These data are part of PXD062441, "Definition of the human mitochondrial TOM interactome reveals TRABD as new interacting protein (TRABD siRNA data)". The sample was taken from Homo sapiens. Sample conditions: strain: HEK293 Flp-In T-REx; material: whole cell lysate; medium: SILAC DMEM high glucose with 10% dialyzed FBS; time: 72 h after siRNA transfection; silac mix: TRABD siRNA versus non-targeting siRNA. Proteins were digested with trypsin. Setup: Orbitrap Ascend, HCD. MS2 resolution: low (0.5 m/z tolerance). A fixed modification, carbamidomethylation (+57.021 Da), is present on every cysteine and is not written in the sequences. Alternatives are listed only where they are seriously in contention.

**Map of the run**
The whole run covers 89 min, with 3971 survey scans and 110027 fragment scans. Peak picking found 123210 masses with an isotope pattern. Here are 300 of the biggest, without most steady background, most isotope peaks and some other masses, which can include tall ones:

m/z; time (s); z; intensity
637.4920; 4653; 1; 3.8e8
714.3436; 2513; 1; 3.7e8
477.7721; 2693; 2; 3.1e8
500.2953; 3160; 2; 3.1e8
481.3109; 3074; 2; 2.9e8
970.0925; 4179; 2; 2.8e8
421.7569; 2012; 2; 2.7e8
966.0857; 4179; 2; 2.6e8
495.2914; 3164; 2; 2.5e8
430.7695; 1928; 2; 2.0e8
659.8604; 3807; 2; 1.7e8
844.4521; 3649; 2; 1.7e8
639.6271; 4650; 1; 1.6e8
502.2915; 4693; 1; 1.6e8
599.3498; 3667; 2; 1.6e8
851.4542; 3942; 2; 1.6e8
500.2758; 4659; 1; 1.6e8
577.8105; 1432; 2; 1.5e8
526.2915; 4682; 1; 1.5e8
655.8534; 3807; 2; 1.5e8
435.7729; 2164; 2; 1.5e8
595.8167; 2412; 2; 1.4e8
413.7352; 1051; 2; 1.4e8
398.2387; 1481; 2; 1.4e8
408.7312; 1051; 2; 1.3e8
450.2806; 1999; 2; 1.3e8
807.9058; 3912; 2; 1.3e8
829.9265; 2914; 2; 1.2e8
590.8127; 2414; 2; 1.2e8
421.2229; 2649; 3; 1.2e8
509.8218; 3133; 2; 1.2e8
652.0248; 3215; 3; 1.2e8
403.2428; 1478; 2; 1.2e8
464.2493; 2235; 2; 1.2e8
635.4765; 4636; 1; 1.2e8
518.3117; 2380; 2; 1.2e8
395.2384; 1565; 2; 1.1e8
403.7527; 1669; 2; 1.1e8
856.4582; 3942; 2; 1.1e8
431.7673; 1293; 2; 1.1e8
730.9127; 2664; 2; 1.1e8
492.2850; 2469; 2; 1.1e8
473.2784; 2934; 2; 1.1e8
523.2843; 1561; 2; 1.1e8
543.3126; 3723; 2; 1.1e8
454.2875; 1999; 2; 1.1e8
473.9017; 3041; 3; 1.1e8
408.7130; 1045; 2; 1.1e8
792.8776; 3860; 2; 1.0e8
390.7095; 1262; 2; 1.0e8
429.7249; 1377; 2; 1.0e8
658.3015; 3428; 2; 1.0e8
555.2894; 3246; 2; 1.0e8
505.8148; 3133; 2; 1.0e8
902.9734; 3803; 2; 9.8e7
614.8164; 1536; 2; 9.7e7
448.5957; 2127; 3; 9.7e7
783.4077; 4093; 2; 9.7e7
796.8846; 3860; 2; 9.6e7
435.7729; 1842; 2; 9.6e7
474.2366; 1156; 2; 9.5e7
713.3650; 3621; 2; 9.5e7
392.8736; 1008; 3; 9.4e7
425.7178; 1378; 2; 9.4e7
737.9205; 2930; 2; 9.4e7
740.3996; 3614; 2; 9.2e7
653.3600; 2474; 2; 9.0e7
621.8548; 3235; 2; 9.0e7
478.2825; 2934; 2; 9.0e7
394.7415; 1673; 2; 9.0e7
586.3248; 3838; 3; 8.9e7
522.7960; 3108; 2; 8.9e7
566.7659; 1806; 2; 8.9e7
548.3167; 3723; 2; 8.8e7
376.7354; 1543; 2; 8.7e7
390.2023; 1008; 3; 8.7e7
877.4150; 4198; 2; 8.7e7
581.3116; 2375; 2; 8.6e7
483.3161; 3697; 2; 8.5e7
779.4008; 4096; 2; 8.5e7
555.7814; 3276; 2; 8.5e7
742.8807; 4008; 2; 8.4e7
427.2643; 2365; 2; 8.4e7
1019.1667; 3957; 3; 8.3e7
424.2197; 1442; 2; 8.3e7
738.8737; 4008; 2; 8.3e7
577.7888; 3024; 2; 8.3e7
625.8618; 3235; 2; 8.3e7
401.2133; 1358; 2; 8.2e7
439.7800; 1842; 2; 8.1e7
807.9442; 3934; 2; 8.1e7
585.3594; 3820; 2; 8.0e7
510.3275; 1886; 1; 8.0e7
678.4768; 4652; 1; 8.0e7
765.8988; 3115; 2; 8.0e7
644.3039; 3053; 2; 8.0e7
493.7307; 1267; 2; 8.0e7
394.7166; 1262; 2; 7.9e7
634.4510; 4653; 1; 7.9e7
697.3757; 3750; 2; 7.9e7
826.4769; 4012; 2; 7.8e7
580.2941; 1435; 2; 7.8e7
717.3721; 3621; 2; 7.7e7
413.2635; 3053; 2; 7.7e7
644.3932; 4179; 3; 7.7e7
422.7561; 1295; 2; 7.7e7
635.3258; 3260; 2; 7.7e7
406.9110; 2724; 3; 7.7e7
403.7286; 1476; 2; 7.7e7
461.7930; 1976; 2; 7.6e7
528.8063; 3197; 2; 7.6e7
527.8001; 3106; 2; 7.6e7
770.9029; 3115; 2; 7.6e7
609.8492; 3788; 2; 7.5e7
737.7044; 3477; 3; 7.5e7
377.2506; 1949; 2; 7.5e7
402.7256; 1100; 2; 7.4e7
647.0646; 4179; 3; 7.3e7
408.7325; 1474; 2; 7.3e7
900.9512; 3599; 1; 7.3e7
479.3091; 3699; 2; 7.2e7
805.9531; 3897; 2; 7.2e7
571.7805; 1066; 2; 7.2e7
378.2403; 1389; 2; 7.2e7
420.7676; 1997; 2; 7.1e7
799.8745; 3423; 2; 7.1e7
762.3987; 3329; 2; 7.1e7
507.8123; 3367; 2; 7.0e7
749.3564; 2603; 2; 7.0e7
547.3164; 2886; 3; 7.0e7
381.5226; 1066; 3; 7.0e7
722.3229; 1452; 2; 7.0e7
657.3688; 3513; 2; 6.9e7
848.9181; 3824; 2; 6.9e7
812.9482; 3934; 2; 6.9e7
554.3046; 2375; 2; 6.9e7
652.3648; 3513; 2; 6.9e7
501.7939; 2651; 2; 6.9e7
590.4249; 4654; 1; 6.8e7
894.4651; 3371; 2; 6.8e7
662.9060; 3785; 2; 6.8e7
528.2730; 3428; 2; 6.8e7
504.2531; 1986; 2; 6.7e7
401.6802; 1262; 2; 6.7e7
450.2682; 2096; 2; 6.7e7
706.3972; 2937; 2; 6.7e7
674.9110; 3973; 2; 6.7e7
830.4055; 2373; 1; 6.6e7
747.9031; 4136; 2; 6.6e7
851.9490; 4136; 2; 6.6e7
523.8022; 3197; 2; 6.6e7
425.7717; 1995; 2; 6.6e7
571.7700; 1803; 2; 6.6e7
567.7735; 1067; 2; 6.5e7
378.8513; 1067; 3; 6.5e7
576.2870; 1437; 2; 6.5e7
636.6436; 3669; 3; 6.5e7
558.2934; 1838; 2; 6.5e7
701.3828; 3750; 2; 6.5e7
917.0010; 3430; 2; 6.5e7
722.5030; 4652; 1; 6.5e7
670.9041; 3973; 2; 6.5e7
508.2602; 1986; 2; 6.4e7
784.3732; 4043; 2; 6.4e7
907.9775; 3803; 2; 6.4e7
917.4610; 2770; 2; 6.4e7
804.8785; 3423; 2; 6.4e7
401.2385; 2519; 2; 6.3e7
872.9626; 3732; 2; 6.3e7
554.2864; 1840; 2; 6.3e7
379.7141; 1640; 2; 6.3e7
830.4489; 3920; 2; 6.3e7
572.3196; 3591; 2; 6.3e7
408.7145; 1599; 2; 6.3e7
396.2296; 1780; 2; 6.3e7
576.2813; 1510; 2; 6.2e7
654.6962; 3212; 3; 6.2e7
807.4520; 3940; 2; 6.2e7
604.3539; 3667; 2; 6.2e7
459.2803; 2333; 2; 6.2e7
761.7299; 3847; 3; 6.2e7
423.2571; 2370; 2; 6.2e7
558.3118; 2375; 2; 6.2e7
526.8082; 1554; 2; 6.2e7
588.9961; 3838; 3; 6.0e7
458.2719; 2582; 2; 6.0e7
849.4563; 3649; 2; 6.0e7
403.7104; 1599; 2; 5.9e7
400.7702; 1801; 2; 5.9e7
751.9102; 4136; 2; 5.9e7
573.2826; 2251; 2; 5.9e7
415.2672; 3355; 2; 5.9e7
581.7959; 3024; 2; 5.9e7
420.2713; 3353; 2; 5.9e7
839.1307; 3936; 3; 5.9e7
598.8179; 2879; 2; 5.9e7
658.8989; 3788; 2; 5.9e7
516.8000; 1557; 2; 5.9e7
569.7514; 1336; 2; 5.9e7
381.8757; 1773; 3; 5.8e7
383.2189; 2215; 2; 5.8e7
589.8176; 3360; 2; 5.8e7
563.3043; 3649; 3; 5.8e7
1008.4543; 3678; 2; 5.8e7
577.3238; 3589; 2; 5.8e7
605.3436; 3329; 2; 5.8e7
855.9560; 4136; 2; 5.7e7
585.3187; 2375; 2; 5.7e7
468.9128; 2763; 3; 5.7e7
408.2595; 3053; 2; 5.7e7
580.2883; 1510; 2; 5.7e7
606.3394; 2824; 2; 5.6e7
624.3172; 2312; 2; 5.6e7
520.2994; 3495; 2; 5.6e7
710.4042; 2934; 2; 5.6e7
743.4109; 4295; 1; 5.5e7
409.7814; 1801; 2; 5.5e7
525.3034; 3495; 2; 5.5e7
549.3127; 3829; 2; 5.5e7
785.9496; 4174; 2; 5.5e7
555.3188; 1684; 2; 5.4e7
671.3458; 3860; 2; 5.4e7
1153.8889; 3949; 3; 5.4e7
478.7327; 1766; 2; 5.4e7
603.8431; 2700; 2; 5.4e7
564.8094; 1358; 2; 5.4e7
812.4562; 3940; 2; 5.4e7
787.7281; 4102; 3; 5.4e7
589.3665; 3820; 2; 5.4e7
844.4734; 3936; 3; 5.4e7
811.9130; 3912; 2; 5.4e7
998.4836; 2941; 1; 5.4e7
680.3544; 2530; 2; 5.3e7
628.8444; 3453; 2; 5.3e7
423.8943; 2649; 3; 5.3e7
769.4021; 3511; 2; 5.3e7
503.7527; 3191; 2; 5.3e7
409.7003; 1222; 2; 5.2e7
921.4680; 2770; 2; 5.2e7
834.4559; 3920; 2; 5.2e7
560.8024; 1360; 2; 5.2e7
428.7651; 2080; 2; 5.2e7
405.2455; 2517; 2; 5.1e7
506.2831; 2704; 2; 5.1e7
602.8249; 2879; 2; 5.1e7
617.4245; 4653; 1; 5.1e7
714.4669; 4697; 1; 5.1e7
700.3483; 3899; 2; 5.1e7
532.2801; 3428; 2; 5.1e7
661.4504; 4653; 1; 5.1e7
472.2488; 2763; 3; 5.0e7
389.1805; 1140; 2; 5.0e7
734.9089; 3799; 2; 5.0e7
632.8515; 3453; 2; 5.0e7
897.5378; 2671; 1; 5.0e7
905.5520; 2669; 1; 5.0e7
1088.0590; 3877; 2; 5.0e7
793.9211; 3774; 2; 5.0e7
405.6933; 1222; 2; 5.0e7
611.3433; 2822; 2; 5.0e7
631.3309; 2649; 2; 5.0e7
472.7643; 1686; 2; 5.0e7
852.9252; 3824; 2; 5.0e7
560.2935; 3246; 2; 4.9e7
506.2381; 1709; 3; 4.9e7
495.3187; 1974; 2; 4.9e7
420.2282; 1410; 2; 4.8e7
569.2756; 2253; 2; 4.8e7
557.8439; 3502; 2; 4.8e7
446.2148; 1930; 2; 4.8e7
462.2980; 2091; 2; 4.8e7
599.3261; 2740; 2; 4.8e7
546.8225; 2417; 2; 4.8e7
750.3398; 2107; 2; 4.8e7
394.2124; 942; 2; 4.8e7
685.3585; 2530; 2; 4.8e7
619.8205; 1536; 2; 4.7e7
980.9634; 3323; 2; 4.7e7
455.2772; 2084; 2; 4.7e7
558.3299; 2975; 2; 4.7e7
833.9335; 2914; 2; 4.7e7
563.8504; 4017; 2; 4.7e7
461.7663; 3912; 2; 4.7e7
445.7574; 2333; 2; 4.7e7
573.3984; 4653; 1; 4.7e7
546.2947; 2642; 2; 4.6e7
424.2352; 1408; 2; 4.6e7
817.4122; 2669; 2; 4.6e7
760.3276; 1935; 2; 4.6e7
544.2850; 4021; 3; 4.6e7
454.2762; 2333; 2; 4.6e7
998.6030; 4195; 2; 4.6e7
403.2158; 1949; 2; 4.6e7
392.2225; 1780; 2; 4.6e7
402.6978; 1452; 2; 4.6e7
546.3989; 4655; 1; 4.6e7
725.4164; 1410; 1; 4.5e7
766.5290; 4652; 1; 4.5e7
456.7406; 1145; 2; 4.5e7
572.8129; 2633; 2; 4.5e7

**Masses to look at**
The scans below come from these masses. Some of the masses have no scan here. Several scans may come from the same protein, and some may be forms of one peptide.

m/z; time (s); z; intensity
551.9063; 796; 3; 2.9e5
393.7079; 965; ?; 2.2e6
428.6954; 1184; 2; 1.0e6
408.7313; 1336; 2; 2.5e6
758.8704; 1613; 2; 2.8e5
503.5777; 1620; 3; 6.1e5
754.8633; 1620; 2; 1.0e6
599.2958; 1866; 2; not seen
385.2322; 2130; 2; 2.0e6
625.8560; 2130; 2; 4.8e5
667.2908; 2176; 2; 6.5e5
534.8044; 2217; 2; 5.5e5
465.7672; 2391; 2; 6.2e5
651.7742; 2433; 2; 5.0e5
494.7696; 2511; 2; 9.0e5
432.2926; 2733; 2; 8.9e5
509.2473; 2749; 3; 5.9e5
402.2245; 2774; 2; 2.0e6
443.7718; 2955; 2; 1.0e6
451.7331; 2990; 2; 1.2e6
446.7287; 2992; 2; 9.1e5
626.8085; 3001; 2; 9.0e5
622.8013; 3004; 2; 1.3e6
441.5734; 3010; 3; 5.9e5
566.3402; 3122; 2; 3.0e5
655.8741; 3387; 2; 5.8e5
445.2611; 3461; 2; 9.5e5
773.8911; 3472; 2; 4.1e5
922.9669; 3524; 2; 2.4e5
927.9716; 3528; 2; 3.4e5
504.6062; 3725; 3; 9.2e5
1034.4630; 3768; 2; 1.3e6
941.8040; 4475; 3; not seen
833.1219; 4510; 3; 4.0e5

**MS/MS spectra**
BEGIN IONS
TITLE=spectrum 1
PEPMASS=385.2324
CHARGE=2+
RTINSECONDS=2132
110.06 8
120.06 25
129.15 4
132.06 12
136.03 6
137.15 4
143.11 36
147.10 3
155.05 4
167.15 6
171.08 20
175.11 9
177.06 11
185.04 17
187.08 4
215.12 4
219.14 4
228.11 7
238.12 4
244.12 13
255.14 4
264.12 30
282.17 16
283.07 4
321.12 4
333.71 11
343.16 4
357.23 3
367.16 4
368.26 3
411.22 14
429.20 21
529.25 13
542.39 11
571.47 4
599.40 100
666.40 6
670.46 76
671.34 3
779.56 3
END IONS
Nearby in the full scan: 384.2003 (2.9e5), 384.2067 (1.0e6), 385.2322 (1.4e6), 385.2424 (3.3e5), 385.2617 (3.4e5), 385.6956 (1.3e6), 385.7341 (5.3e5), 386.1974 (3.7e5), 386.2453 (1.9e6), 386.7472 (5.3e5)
Peak assignments: 185.04 y1 +R(+10.01); 282.17 y2 +P; 429.20 y3 +F; 542.39 y4 +I; 599.40 y5 +G; 670.46 y6 +A; 171.08 b2 +VA; 228.11 b3 +G; 167.15 y1-H2O; 264.12 y2-H2O; 411.22 y3-H2O; 143.11 a2; 120.06 immonium F; 671.34 y6 isotope
Peptide: VAGIFPR(+10.01) (almost certain, 99%)

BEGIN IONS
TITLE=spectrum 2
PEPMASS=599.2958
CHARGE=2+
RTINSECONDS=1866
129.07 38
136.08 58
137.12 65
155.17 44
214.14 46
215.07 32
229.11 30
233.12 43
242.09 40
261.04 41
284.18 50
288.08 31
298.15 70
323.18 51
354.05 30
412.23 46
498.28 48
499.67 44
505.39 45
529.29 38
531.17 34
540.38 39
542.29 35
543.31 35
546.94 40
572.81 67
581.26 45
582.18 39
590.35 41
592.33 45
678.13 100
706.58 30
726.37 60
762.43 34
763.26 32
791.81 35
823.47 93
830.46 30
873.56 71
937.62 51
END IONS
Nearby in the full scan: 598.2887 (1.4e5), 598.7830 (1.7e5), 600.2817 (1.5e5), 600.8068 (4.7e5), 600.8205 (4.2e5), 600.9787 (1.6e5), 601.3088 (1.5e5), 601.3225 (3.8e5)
Peak assignments: 155.17 y1 +K(+8.01); 284.18 y2 +E; 726.37 y6; 823.47 y7 +P; 412.23 y7++; 937.62 y8 +N; 137.12 y1-H2O; 233.12 a2; 590.35 p-H2O++
Peptide: LFNPPEESEK(+8.01) (almost certain, 99%)

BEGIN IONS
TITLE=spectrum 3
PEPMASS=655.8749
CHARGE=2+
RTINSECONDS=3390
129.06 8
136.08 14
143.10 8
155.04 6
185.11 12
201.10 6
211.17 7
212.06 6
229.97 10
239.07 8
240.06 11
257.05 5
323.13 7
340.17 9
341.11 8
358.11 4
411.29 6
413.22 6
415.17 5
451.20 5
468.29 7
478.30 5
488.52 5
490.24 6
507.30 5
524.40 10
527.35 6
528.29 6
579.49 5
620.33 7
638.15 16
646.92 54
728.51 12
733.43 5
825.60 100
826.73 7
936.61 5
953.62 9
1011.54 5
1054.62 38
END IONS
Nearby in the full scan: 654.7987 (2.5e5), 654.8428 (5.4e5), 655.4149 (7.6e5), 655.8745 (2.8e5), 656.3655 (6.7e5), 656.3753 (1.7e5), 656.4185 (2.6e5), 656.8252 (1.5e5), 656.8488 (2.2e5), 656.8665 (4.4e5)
Peak assignments: 185.11 y1 +R(+10.01); 411.29 y3 +LL; 524.40 y4 +I; 728.51 y6 +GF; 825.60 y7 +P; 413.22 y7++; 953.62 y8 +Q; 1054.62 y9 +T; 257.05 b2 +QQ; 358.11 b3 +T; 507.30 y4-NH3; 936.61 y8-NH3; 239.07 b2-H2O; 240.06 b2-NH3; 340.17 b3-H2O; 468.29 b4-H2O; 646.92 p-H2O++; 826.73 y7 isotope
Peptide: QQTQPGFILLR(+10.01) (almost certain, 99%)

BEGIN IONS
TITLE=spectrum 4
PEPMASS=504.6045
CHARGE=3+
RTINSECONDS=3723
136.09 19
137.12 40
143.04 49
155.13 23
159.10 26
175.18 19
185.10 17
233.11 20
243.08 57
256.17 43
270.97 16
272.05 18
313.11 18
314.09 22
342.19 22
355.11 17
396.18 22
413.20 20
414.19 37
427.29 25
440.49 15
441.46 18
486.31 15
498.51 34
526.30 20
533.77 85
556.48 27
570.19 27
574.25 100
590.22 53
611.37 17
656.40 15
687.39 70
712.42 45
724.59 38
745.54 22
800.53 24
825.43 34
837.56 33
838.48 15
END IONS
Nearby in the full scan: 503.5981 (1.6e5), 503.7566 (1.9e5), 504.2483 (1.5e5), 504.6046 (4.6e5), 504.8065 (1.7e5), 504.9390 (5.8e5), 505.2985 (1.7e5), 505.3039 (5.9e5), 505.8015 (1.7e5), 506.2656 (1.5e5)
Peak assignments: 185.10 y1 +R(+10.01); 256.17 y2 +A; 313.11 y3 +G; 414.19 y4 +T; 574.25 y5 +C; 687.39 y6 +L; 800.53 y7 +L; 342.19 b3 +VNQ; 413.20 b4 +A; 526.30 b5 +I; 712.42 b6 +W; 825.43 b7 +L; 396.18 b4-NH3 or y4-H2O; 498.51 p-H2O+++; 159.10 immonium W
Peptide: VNQAIWLLCTGAR(+10.01) (almost certain, 99%)

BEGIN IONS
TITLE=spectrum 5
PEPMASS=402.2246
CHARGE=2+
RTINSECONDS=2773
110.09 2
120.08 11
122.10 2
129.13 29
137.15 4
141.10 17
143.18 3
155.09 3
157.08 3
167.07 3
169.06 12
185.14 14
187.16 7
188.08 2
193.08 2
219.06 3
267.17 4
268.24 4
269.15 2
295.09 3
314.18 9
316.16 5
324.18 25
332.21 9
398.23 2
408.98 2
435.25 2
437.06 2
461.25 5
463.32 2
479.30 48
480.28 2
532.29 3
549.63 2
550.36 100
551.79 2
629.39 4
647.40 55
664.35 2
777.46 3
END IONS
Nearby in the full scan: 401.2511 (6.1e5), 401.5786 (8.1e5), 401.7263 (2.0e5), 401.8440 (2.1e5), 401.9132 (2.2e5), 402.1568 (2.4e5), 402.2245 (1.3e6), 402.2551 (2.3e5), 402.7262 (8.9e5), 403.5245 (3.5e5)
Peak assignments: 185.14 y1 +R(+10.01); 332.21 y2 +F; 479.30 y3 +F; 550.36 y4 +A; 647.40 y5 +P; 324.18 y5++; 157.08 b2 +GV; 167.07 y1-H2O; 314.18 y2-H2O; 461.25 y3-H2O; 532.29 y4-H2O; 629.39 y5-H2O; 129.13 a2; 120.08 immonium F; 480.28 y3 isotope
Peptide: GVPAFFR(+10.01) (almost certain, 99%)

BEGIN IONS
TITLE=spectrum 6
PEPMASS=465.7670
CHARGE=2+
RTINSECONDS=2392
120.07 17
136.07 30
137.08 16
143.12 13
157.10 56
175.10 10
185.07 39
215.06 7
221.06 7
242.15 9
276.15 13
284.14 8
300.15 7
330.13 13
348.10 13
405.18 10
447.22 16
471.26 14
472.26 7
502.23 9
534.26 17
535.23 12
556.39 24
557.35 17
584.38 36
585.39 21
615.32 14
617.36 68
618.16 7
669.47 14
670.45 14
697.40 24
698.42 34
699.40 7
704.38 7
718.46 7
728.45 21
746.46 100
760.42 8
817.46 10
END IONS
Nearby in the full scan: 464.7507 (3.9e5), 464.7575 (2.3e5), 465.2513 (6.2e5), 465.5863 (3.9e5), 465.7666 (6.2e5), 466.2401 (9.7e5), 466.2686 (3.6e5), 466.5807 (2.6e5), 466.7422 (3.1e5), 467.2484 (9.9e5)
Peak assignments: 348.10 y2 +YR(+10.01); 447.22 y3 +V; 617.36 y5 +GL; 746.46 y6 +E; 330.13 y2-H2O; 157.10 a2; 718.46 a7; 185.07 y1 or b2; 728.45 b7-H2O or y6-H2O; 136.07 immonium Y
Peptide: ALEGLVYR(+10.01) (almost certain, 99%)

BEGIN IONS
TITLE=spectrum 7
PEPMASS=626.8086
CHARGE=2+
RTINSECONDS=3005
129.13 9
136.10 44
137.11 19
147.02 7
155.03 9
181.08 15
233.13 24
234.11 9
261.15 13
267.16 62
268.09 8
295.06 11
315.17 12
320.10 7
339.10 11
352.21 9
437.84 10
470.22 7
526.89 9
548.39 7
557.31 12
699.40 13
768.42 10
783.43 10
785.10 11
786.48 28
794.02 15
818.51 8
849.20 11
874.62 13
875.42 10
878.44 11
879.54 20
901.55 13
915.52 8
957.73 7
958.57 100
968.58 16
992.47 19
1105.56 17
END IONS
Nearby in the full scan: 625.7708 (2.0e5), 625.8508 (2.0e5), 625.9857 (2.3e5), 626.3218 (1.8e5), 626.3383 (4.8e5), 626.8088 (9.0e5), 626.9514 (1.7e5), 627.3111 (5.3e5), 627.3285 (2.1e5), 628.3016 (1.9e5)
Peak assignments: 155.03 y1 +K(+8.01); 339.10 y3 +AI; 470.22 y4 +M; 557.31 y5 +S; 699.40 y7 +AA; 786.48 y8 +S; 901.55 y9 +D; 958.57 y10 +G; 1105.56 y11 +F; 295.06 b2 +FF; 352.21 b3 +G; 783.43 b8; 768.42 y8-H2O; 267.16 a2
Peptide: FFGDSAASMAIK(+8.01) (almost certain, 99%)

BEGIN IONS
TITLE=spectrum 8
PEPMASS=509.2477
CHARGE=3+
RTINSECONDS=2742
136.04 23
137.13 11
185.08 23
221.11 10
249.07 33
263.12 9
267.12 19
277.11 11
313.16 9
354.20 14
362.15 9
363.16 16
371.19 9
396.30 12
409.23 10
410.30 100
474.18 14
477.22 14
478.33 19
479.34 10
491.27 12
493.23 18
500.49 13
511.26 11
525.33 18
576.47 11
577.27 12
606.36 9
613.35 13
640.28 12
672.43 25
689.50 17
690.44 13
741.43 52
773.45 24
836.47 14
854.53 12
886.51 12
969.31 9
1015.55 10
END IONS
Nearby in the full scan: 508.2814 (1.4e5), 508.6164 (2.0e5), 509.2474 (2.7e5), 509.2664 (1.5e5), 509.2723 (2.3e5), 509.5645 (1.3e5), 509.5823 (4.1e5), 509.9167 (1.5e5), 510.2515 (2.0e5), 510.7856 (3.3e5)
Peak assignments: 185.08 y1 +R(+10.01); 313.16 y2 +Q; 410.30 y3 +P; 525.33 y4 +D; 672.43 y5 +F; 773.45 y6 +T; 886.51 y7 +L; 1015.55 y8 +E; 577.27 y9++ +H; 511.26 b4; 640.28 b5 +E; 854.53 b7 +LT; 493.23 b4-H2O; 836.47 b7-H2O
Peptide: FPEHELTFDPQR(+10.01) (almost certain, 99%)

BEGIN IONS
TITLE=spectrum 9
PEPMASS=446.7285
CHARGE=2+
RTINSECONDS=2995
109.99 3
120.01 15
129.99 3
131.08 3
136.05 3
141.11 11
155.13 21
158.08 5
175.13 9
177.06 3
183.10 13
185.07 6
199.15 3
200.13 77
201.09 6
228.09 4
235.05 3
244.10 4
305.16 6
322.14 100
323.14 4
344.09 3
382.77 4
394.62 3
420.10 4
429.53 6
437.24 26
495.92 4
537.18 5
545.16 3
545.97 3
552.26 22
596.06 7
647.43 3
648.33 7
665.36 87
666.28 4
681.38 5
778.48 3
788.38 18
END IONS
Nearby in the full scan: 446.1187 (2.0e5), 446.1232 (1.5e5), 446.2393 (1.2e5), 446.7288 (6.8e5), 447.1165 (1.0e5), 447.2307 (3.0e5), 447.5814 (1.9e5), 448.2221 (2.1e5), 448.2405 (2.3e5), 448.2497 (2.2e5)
Peak assignments: 175.13 y1 +R; 322.14 y2 +F; 437.24 y3 +D; 552.26 y4 +D; 665.36 y5 +L; 778.48 y6 +I; 228.09 b2 +NI; 158.08 y1-NH3; 305.16 y2-NH3; 647.43 y5-H2O; 648.33 y5-NH3; 200.13 a2; 120.01 immonium F; 666.28 y5 isotope
Peptide: NILDDFR (almost certain, 99%)

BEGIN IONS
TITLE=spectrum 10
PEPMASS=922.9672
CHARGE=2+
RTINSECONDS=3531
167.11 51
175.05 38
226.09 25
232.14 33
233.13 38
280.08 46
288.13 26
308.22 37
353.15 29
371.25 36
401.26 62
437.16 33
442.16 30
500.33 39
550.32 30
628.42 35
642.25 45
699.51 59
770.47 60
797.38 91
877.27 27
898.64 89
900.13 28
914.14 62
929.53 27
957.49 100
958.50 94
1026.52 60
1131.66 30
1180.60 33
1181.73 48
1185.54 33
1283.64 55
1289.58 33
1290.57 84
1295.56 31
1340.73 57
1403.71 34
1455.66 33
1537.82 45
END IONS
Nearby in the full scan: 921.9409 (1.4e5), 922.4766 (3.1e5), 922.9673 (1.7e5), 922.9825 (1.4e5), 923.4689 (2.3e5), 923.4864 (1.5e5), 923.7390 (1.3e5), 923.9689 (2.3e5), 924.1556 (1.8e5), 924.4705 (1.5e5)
Peak assignments: 175.05 y1 +R; 288.13 y2 +I; 401.26 y3 +L; 500.33 y4 +V; 628.42 y5 +Q; 699.51 y6 +A; 770.47 y7 +A; 898.64 y8 +Q; 1026.52 y9 +Q; 1283.64 y11 +PC; 642.25 y11++; 1340.73 y12 +G; 1455.66 y13 +D; 929.53 b8-H2O; 233.13 a2; 914.14 p-H2O++
Peptide: FLEDGPCQQAAQVLIR (almost certain, 99%)

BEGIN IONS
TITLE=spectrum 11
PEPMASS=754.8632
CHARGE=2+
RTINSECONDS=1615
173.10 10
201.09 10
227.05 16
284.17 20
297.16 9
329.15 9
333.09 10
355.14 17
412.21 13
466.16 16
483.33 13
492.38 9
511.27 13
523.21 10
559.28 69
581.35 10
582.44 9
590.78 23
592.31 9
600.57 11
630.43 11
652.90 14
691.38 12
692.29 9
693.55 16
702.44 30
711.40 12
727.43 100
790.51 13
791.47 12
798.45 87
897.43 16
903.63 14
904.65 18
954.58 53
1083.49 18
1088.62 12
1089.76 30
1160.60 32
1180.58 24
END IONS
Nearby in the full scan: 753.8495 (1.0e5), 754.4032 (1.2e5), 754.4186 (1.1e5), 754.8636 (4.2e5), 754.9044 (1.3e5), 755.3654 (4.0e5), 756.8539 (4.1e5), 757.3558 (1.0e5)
Peak assignments: 333.09 y3 +GEK; 559.28 y5 +PE; 630.43 y6 +A; 727.43 y7 +P; 798.45 y8 +A; 897.43 y9 +V; 954.58 y10 +G; 1083.49 y11 +E; 1180.58 y12 +P; 590.78 y12++; 201.09 b2 +AE; 329.15 b4 +AG; 711.40 b8; 173.10 a2
Peptide: AEAGPEGVAPAPEGEK (almost certain, 99%)

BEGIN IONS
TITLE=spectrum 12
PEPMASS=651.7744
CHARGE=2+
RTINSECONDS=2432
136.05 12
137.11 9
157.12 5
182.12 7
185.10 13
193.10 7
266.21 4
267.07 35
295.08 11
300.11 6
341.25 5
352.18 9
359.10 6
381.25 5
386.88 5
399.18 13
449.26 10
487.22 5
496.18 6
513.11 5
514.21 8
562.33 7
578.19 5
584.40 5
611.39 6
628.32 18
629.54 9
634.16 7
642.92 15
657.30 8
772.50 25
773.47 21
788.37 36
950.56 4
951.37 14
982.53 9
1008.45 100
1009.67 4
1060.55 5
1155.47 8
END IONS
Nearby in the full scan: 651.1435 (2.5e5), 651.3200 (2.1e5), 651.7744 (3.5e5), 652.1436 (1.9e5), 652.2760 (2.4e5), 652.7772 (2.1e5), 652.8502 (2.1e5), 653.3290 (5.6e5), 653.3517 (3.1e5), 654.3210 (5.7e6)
Peak assignments: 185.10 y1 +R(+10.01); 300.11 y2 +D; 399.18 y3 +V; 514.21 y4 +D; 628.32 y5 +N; 788.37 y6 +C; 951.37 y7 +Y; 1008.45 y8 +G; 1155.47 y9 +F; 578.19 y9++; 295.08 b2 +FF; 352.18 b3 +G; 381.25 y3-H2O; 611.39 y5-NH3; 657.30 b5-H2O; 267.07 a2; 487.22 a4; 642.92 p-H2O++; 136.05 immonium Y
Peptide: FFGYCNDVDR(+10.01) (almost certain, 99%)

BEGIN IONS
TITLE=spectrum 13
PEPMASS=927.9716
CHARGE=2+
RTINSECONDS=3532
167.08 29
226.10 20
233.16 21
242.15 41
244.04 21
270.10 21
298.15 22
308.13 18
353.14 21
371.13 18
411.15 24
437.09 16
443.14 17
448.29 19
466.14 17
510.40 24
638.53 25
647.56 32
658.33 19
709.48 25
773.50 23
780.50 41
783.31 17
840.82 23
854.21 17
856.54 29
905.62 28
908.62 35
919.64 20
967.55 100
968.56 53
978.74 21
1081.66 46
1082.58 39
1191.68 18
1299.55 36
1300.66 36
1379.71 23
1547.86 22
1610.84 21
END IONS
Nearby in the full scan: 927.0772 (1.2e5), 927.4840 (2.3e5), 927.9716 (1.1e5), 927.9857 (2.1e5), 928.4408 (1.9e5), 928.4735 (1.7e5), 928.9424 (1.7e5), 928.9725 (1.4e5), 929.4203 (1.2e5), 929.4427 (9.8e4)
Compared with scan 10, this peptide measures about 10.01 Da heavier. Moved by the same mass: scan 10's y2 to 298.15, y3 to 411.15, y4 to 510.40, y5 to 638.53, y6 to 709.48.
Peak assignments: 298.15 y2 +IR(+10.01); 411.15 y3 +L; 510.40 y4 +V; 638.53 y5 +Q; 709.48 y6 +A; 780.50 y7 +A; 908.62 y8 +Q; 647.56 y11++ +PCQ; 167.08 y1-H2O; 233.16 a2
Peptide: FLEDGPCQQAAQVLIR(+10.01) (almost certain, 99%)

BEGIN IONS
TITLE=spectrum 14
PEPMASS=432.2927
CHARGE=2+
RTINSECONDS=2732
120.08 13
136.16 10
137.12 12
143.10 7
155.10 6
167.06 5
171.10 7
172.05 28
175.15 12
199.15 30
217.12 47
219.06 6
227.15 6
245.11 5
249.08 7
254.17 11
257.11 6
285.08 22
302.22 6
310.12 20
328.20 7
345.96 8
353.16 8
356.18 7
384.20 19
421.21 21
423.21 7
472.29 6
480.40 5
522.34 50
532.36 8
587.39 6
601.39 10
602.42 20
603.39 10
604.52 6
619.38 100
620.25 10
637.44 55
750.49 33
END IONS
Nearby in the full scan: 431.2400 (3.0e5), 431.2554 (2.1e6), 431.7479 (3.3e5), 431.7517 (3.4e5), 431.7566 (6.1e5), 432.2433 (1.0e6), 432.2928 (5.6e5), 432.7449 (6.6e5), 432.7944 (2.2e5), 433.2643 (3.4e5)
Peak assignments: 155.10 y1 +K(+8.01); 254.17 y2 +V; 353.16 y3 +V; 637.44 y6 +GNL; 750.49 y7 +L; 227.15 b2 +LL; 137.12 y1-H2O; 199.15 a2; 423.21 p-H2O++
Peptide: LLGNLVVK(+8.01) (almost certain, 99%)

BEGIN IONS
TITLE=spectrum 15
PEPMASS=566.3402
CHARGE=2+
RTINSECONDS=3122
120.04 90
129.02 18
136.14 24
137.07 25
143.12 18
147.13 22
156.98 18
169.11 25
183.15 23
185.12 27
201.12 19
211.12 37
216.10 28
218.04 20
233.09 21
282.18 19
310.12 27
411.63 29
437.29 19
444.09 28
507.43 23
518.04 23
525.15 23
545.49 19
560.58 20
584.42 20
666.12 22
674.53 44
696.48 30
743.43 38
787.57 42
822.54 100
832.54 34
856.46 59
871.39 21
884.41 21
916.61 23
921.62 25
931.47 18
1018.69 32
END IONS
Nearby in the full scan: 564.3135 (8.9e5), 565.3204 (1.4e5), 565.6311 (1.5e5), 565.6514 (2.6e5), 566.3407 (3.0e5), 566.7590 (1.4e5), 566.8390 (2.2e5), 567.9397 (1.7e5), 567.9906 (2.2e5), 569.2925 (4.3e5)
Peak assignments: 185.12 y1 +R(+10.01); 822.54 y7; 921.62 y8 +V; 1018.69 y9 +P; 211.12 b2 +IP; 310.12 b3 +V; 183.15 a2; 282.18 a3
Peptide: IPVPINAELR(+10.01) (about even, 60%)

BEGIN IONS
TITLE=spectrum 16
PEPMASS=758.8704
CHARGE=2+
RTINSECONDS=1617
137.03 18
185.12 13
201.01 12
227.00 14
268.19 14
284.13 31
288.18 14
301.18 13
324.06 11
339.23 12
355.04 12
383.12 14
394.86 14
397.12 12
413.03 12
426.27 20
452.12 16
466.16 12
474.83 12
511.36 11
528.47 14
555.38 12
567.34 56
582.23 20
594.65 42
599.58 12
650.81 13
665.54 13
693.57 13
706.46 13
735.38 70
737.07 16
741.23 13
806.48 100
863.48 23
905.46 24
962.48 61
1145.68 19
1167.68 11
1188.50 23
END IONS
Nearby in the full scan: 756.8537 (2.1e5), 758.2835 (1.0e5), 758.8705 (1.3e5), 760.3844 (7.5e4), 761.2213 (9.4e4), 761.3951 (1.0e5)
Relative to scan 11, this peptide measures about 8.01 Da heavier. Recurring here: that scan's b2. Moved by the same mass: scan 11's y5 to 567.34, y7 to 735.38, y8 to 806.48, y9 to 905.46, y10 to 962.48.
Peak assignments: 284.13 y2 +EK(+8.01); 567.34 y5 +PEG; 735.38 y7 +PA; 806.48 y8 +A; 905.46 y9 +V; 962.48 y10 +G; 1188.50 y12 +PE; 594.65 y12++; 201.01 b2 +AE; 426.27 b5 +AGP; 555.38 b6 +E; 137.03 y1-H2O; 324.06 y3-NH3; 452.12 y4-H2O; 394.86 y8-H2O++; 301.18 a4
Peptide: AEAGPEGVAPAPEGEK(+8.01) (almost certain, 99%)

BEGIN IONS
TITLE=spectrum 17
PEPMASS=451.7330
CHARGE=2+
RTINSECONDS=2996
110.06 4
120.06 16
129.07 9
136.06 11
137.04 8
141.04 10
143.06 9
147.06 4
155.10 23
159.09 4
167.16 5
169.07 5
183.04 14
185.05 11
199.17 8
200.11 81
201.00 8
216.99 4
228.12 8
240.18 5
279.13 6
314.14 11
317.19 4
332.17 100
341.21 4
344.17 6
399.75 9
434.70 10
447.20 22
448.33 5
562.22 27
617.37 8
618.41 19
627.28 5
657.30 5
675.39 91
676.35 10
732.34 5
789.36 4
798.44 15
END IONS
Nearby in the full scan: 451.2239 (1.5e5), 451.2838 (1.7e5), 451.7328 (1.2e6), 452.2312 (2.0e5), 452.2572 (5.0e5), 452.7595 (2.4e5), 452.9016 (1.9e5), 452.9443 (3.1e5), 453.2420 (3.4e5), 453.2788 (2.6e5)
Compared with scan 9, the neutral mass is about 10.01 Da heavier. Recurring here: scan 9's b2. Shifted by that mass: scan 9's y1 to 185.05, y2 to 332.17, y3 to 447.20, y4 to 562.22, y5 to 675.39.
Peak assignments: 185.05 y1 +R(+10.01); 332.17 y2 +F; 447.20 y3 +D; 562.22 y4 +D; 675.39 y5 +L; 228.12 b2 +NI; 341.21 b3 +L; 167.16 y1-H2O; 314.14 y2-H2O; 657.30 y5-H2O; 200.11 a2; 120.06 immonium F; 448.33 y3 isotope; 676.35 y5 isotope
Peptide: NILDDFR(+10.01) (almost certain, 99%)

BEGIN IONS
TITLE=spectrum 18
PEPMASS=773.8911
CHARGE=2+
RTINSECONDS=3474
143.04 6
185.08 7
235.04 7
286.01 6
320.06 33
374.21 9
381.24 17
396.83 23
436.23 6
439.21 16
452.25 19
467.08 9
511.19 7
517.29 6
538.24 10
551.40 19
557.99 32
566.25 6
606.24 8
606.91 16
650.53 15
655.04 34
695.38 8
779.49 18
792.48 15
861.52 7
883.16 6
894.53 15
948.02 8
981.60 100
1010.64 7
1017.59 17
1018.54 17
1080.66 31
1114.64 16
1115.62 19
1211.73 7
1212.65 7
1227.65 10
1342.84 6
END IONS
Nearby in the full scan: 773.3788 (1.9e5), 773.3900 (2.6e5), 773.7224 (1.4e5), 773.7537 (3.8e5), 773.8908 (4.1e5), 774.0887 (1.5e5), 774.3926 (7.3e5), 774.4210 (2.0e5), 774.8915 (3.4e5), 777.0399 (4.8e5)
Peak assignments: 185.08 y1 +R(+10.01); 381.24 y3 +PV; 452.25 y4 +A; 551.40 y5 +V; 650.53 y6 +V; 779.49 y7 +E; 894.53 y8 +D; 981.60 y9 +S; 1080.66 y10 +V; 1227.65 y11 +F; 1342.84 y12 +D; 320.06 b3 +FGD; 467.08 b4 +F; 566.25 b5 +V; 439.21 a4; 538.24 a5
Peptide: FGDFVSDEVVAPVR(+10.01) (almost certain, 99%)

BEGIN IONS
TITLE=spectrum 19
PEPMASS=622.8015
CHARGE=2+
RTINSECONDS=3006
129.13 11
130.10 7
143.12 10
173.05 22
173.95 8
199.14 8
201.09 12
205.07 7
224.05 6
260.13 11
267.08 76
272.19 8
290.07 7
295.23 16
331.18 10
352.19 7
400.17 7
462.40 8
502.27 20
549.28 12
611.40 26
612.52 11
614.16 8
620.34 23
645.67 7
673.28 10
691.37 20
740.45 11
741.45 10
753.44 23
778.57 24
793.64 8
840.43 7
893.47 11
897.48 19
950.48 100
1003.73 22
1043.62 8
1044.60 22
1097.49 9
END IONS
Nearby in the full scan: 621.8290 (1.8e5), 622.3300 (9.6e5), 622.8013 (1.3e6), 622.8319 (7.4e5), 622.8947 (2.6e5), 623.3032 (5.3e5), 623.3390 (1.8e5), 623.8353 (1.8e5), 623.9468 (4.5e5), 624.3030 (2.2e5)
Against scan 7, the neutral mass is about 8.01 Da lighter. Shared peaks include scan 7's b2 and b3. Shifted by that mass: that scan's y3 to 331.18, y4 to 462.40, y5 to 549.28, y7 to 691.37, y8 to 778.57.
Peak assignments: 260.13 y2 +IK; 331.18 y3 +A; 462.40 y4 +M; 549.28 y5 +S; 620.34 y6 +A; 691.37 y7 +A; 778.57 y8 +S; 893.47 y9 +D; 950.48 y10 +G; 1097.49 y11 +F; 295.23 b2 +FF; 352.19 b3 +G; 129.13 y1-H2O; 673.28 y7-H2O; 267.08 a2
Peptide: FFGDSAASMAIK (almost certain, 99%)

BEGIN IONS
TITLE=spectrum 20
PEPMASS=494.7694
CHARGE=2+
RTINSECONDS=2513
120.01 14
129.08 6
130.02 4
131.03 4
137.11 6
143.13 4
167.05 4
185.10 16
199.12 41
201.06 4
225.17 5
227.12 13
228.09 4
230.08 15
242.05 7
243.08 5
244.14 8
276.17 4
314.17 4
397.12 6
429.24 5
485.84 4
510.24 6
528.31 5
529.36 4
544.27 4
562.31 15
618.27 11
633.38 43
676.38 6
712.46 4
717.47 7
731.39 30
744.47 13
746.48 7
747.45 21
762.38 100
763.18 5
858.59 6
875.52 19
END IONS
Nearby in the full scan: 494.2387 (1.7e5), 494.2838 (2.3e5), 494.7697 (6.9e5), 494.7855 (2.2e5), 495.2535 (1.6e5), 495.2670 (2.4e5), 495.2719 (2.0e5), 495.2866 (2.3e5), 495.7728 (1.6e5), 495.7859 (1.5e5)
Peak assignments: 185.10 y1 +R(+10.01); 314.17 y2 +E; 562.31 y4 +FT; 633.38 y5 +A; 762.38 y6 +E; 875.52 y7 +L; 227.12 b2 +LL; 167.05 y1-H2O; 544.27 y4-H2O; 744.47 y6-H2O; 199.12 a2; 485.84 p-H2O++; 120.01 immonium F
Peptide: LLEAFTER(+10.01) (almost certain, 99%)

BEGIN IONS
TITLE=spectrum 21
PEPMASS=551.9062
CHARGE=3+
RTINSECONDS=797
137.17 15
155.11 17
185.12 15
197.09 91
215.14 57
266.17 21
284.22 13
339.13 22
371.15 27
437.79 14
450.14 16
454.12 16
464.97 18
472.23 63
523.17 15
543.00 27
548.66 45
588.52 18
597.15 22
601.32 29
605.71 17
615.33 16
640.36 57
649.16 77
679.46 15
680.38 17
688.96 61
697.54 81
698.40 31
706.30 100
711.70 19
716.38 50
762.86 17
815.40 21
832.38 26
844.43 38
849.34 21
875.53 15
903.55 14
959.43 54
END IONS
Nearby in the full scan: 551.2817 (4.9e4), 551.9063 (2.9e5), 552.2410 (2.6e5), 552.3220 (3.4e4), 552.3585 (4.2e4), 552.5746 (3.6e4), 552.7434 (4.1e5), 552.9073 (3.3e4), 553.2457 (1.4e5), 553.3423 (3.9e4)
Peak assignments: 155.11 y1 +K(+8.01); 284.22 y2 +E; 371.15 y3 +S; 472.23 y4 +T; 601.32 y5 +E; 716.38 y6 +D; 844.43 y8 +GA; 959.43 y9 +D; 548.66 y10++ +H; 605.71 y11++ +N; 649.16 y12++ +S; 706.30 y13++ +N; 762.86 y14++ +L; 137.17 y1-H2O; 266.17 y2-H2O; 849.34 b8-H2O; 215.14 a2; 339.13 b3-H2O or b6-H2O++
Peptide: ELNSNHDGADETSEK(+8.01) (almost certain, 99%)

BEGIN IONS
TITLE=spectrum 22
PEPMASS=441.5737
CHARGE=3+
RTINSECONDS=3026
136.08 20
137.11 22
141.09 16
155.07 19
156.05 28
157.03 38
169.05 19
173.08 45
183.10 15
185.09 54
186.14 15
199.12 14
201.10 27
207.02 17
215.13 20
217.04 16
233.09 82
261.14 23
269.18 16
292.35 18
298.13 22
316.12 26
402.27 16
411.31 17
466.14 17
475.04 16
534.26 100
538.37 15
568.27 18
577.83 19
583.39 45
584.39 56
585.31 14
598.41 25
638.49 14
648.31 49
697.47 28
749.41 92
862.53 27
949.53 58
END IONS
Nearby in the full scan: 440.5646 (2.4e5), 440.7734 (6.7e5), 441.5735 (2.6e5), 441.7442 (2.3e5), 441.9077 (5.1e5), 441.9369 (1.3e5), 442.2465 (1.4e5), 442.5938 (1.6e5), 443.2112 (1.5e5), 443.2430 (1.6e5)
Peak assignments: 185.09 y1 +R(+10.01); 534.26 y4 +PHD; 648.31 y5 +N; 217.04 y5+++; 749.41 y6 +T; 862.53 y7 +L; 949.53 y8 +S; 261.14 b2 +FL; 233.09 a2
Peptide: FLISLTNPHDR(+10.01) (almost certain, 99%)

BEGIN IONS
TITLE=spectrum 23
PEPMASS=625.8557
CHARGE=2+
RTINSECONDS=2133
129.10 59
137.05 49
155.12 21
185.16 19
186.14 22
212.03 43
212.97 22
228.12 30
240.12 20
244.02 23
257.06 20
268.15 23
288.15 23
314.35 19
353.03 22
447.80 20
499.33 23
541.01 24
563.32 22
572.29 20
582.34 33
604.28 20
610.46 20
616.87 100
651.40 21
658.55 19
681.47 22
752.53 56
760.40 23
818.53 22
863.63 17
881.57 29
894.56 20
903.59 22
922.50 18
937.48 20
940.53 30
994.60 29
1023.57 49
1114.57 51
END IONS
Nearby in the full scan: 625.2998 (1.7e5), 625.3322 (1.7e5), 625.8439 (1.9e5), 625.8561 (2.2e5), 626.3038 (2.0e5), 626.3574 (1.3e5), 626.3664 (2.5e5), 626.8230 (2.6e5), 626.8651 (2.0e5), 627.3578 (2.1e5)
Peak assignments: 155.12 y1 +K(+8.01); 212.03 y2 +G; 658.55 y6; 903.59 y9 +GST; 1114.57 y12 +GGP; 940.53 b10; 137.05 y1-H2O; 922.50 b10-H2O; 616.87 p-H2O++
Peptide: K(+8.01)GGPGSTLSFVGK(+8.01) (almost certain, 99%)

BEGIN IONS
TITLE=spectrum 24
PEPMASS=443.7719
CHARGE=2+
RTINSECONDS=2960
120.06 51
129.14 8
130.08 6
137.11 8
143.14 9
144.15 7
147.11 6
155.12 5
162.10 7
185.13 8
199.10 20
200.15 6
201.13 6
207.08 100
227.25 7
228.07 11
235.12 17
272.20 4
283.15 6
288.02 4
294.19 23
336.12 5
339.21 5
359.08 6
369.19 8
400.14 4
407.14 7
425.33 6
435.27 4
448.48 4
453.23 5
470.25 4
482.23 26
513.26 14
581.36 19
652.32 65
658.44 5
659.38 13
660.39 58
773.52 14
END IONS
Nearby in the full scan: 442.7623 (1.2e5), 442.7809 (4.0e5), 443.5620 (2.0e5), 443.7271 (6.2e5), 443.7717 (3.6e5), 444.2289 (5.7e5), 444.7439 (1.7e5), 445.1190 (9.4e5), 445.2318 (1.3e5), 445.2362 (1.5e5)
Peak assignments: 185.13 y1 +R(+10.01); 272.20 y2 +S; 400.14 y3 +Q; 513.26 y4 +L; 660.39 y5 +F; 773.52 y6 +L; 227.25 b2 +LL; 199.10 a2; 120.06 immonium F
Peptide: LLFLQSR(+10.01) (almost certain, 99%)

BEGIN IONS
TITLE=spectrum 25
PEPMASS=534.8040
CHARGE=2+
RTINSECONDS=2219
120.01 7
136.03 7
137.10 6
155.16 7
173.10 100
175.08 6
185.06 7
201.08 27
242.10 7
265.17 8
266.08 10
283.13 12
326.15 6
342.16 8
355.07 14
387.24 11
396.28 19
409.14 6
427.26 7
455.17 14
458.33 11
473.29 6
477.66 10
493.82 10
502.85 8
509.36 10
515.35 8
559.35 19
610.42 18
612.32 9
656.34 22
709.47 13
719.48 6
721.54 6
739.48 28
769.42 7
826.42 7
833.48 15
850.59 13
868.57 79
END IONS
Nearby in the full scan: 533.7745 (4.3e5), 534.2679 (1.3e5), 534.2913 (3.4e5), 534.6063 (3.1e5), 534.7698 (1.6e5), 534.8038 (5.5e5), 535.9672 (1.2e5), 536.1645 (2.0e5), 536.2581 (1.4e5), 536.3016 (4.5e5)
Peak assignments: 155.16 y1 +K(+8.01); 283.13 y2 +Q; 396.28 y3 +I; 509.36 y4 +I; 610.42 y5 +T; 739.48 y6 +E; 868.57 y7 +E; 201.08 b2 +SL; 265.17 y2-H2O; 266.08 y2-NH3; 721.54 y6-H2O; 769.42 b7-NH3; 173.10 a2
Peptide: SLEETIIQK(+8.01) (almost certain, 99%)

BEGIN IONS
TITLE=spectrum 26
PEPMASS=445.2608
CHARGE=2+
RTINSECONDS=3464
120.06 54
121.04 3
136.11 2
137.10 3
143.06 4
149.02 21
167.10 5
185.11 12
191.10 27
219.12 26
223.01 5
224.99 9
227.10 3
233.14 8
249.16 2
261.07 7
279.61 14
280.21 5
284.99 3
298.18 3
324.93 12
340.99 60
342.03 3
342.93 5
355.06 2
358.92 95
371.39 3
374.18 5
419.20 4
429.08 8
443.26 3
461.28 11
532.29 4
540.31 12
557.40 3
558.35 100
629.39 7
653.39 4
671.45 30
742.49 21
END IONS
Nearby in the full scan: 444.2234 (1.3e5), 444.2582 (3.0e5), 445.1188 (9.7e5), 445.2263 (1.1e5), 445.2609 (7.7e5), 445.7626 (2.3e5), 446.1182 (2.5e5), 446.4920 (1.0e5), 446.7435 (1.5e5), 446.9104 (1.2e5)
Peak assignments: 185.11 y1 +R(+10.01); 298.18 y2 +I; 461.28 y3 +Y; 558.35 y4 +P; 279.61 y4++; 671.45 y5 +L; 742.49 y6 +A; 219.12 b2 +FA; 167.10 y1-H2O; 280.21 y2-H2O; 443.26 y3-H2O; 540.31 y4-H2O; 653.39 y5-H2O; 191.10 a2; 136.11 immonium Y
Peptide: FALPYIR(+10.01) (almost certain, 99%)

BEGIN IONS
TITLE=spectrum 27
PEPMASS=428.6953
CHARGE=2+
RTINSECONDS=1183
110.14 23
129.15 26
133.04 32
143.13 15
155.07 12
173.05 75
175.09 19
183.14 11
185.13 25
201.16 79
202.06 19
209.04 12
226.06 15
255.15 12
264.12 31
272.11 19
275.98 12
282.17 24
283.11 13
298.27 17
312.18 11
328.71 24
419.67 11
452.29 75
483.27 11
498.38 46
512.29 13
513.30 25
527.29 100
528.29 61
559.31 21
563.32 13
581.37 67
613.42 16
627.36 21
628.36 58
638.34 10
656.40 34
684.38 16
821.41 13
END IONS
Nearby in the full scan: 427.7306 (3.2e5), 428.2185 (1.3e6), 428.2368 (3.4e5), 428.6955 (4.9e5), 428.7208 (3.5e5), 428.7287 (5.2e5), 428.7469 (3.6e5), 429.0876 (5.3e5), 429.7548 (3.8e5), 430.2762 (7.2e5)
Peak assignments: 185.13 y1 +R(+10.01); 282.17 y2 +P; 452.29 y4 +GL; 581.37 y5 +E; 275.98 b2 +DC; 264.12 y2-H2O; 563.32 y5-H2O; 419.67 p-H2O++
Peptide: DCEGLPR(+10.01) (almost certain, 98%)

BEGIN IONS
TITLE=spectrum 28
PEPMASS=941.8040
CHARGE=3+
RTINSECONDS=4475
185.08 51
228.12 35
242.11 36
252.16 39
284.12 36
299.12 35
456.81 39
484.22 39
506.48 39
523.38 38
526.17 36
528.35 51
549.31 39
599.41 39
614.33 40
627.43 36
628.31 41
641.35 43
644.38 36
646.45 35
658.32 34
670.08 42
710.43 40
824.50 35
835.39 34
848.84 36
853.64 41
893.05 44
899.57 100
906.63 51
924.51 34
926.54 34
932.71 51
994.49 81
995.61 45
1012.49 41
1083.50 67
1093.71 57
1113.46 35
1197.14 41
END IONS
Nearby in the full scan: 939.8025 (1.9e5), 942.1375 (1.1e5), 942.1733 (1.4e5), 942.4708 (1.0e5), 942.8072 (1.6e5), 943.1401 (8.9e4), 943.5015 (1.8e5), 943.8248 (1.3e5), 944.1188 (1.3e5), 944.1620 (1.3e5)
Peak assignments: 252.16 y2 +PK(+8.01); 523.38 y5 +TVA; 824.50 y7 +DW; 994.49 y9 +GL; 1093.71 y10 +V; 906.63 y17++; 528.35 b5; 641.35 b6 +L; 899.57 b8 +EE; 1012.49 b9 +L; 1083.50 b10 +A; 995.61 y9 isotope
Peptide: DGHFALEELAQAGYEVVGLDWTVAPK(+8.01) (highly likely, 90%)

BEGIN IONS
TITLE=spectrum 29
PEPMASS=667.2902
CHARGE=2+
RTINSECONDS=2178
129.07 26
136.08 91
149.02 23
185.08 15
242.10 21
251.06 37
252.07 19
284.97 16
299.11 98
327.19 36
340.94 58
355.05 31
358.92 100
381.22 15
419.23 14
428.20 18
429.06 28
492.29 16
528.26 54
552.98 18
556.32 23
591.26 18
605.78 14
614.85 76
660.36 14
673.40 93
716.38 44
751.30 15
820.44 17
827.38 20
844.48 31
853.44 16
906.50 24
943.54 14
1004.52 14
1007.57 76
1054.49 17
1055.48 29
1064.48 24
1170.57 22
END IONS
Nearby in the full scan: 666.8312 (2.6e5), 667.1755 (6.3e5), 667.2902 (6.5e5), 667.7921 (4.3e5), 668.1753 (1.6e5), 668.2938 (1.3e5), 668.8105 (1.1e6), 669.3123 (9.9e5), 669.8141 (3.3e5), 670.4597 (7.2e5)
Peak assignments: 428.20 y3 +SWK(+8.01); 716.38 y6 +GCA; 358.92 y6++; 844.48 y7 +Q; 1007.57 y8 +Y; 1170.57 y9 +Y; 327.19 b2 +YY; 906.50 b7; 827.38 y7-NH3; 299.11 a2
Peptide: YYYQGCASWK(+8.01) (almost certain, 99%)

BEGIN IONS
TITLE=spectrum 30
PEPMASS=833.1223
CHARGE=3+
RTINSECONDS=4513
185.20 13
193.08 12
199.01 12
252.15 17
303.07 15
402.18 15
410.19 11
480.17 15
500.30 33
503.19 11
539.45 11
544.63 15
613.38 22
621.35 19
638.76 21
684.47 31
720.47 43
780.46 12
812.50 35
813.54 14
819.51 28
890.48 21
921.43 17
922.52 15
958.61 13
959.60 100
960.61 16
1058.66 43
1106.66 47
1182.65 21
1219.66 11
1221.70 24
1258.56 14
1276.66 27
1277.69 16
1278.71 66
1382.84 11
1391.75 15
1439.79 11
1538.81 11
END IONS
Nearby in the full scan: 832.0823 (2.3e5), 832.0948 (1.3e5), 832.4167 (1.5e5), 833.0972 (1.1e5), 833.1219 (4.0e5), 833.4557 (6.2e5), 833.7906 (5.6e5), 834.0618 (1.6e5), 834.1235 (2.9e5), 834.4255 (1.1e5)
Peak assignments: 185.20 y1 +R(+10.01); 500.30 y4 +TLT; 613.38 y5 +I; 684.47 y6 +A; 812.50 y7 +Q; 959.60 y8 +F; 1058.66 y9 +V; 1221.70 y10 +Y; 1278.71 y11 +G; 1391.75 y12 +L; 621.35 b5; 819.51 b7 +VV; 410.19 b7++; 890.48 b8 +A; 1219.66 b11 +SEL; 1276.66 b12 +G; 638.76 b12++; 1439.79 b13 +Y; 1538.81 b14 +V; 252.15 a2; 720.47 b13++ or b6; 1106.66 b20++ or b10; 813.54 y7 isotope; 960.61 y8 isotope; 1277.69 b12 isotope
Peptide: LR(+10.01)DPEVVASELGYVFQAITLTR(+10.01) (almost certain, 99%)

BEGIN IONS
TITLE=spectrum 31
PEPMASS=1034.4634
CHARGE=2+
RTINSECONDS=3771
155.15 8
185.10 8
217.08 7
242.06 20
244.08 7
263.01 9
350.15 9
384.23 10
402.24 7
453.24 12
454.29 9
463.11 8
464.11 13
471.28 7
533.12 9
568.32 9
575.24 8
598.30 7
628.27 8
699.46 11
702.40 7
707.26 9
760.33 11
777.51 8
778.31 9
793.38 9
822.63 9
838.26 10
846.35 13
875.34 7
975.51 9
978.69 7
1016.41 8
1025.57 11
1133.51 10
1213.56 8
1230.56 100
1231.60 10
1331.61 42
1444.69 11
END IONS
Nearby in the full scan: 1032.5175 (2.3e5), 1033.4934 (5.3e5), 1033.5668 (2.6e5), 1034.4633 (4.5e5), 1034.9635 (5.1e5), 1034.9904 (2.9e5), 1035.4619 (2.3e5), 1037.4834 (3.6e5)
Peak assignments: 155.15 y1 +K(+8.01); 453.24 y4 +NLA; 568.32 y5 +D; 699.46 y6 +M; 846.35 y7 +F; 975.51 y8 +E; 1133.51 y10 +GT; 1230.56 y11 +P; 1331.61 y12 +T; 1444.69 y13 +I; 263.01 b2 +FD; 350.15 b3 +S; 464.11 b4 +N; 838.26 b7 +CIT; 1213.56 y11-NH3; 1025.57 p-H2O++; 1231.60 y11 isotope
Peptide: FDSNCITPGTEFMDNLAK(+8.01) (almost certain, 99%)

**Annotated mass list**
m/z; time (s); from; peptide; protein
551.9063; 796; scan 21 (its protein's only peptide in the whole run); ELNSNHDGADETSEK(+8.01); SET (rests on one peptide)
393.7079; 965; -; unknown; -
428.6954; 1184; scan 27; DCEGLPR(+10.01); XRN2
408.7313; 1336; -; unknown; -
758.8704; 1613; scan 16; AEAGPEGVAPAPEGEK(+8.01); HYOU1
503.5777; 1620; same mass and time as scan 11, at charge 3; AEAGPEGVAPAPEGEK; HYOU1
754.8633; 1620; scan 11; AEAGPEGVAPAPEGEK; HYOU1
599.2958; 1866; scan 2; LFNPPEESEK(+8.01); CMC2
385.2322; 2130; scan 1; VAGIFPR(+10.01); CLPTM1
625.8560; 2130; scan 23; K(+8.01)GGPGSTLSFVGK(+8.01); TRIR
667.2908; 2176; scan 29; YYYQGCASWK(+8.01); XRN2
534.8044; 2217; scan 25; SLEETIIQK(+8.01); GBF1
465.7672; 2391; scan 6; ALEGLVYR(+10.01); TELO2
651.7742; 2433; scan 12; FFGYCNDVDR(+10.01); CMC2
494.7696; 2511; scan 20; LLEAFTER(+10.01); GBF1
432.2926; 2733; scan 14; LLGNLVVK(+8.01); TELO2
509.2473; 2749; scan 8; FPEHELTFDPQR(+10.01); HYOU1
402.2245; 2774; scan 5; GVPAFFR(+10.01); XRN2
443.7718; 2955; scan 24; LLFLQSR(+10.01); TELO2
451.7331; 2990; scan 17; NILDDFR(+10.01); STT3B
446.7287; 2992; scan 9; NILDDFR; STT3B
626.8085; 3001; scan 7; FFGDSAASMAIK(+8.01); HYOU1
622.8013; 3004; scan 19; FFGDSAASMAIK; HYOU1
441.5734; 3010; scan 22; FLISLTNPHDR(+10.01); GBF1
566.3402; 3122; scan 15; IPVPINAELR(+10.01) (uncertain); BTAF1, if the peptide is right
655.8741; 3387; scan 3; QQTQPGFILLR(+10.01); TELO2
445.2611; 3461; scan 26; FALPYIR(+10.01); UROD
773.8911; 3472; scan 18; FGDFVSDEVVAPVR(+10.01); BTAF1
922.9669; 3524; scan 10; FLEDGPCQQAAQVLIR; PHIP
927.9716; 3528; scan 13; FLEDGPCQQAAQVLIR(+10.01); PHIP
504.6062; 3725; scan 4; VNQAIWLLCTGAR(+10.01); RPS5
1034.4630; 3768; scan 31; FDSNCITPGTEFMDNLAK(+8.01); XRN2
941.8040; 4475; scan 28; DGHFALEELAQAGYEVVGLDWTVAPK(+8.01); UROD
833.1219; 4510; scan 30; LR(+10.01)DPEVVASELGYVFQAITLTR(+10.01); UROD

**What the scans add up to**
- Scans 2 and 12: 2 peptides of COX assembly mitochondrial protein 2 homolog (CMC2, Q9NRP2). These scans cover residues 33-42 and 70-79 of its 79 residues.
- Scans 3, 6, 14 and 24: 4 peptides of Telomere length regulation protein TEL2 homolog (TELO2, Q9Y4R8). These scans cover residues 143-153, 284-291, 303-309 and 537-544 of its 837 residues.
- Scans 5, 27, 29 and 31: 4 peptides of 5'-3' exoribonuclease 2 (XRN2, Q9H0D6). These scans cover residues 2-8, 155-172, 275-281 and 552-561 of its 950 residues.
- Scans 7, 8, 11, 16 and 19: 3 peptides of Hypoxia up-regulated protein 1 (HYOU1, Q9Y4L1). These scans cover residues 80-91, 120-131 and 670-685 of its 999 residues.
- Scans 20, 22 and 25: 3 peptides of Golgi-specific brefeldin A-resistance guanine nucleotide exchange factor 1 (GBF1, Q92538). These scans cover residues 411-421, 802-809 and 946-954 of its 1860 residues.
- Scans 26, 28 and 30: 3 peptides of Uroporphyrinogen decarboxylase (UROD, P06132). These scans cover residues 121-142, 232-238 and 264-289 of its 367 residues.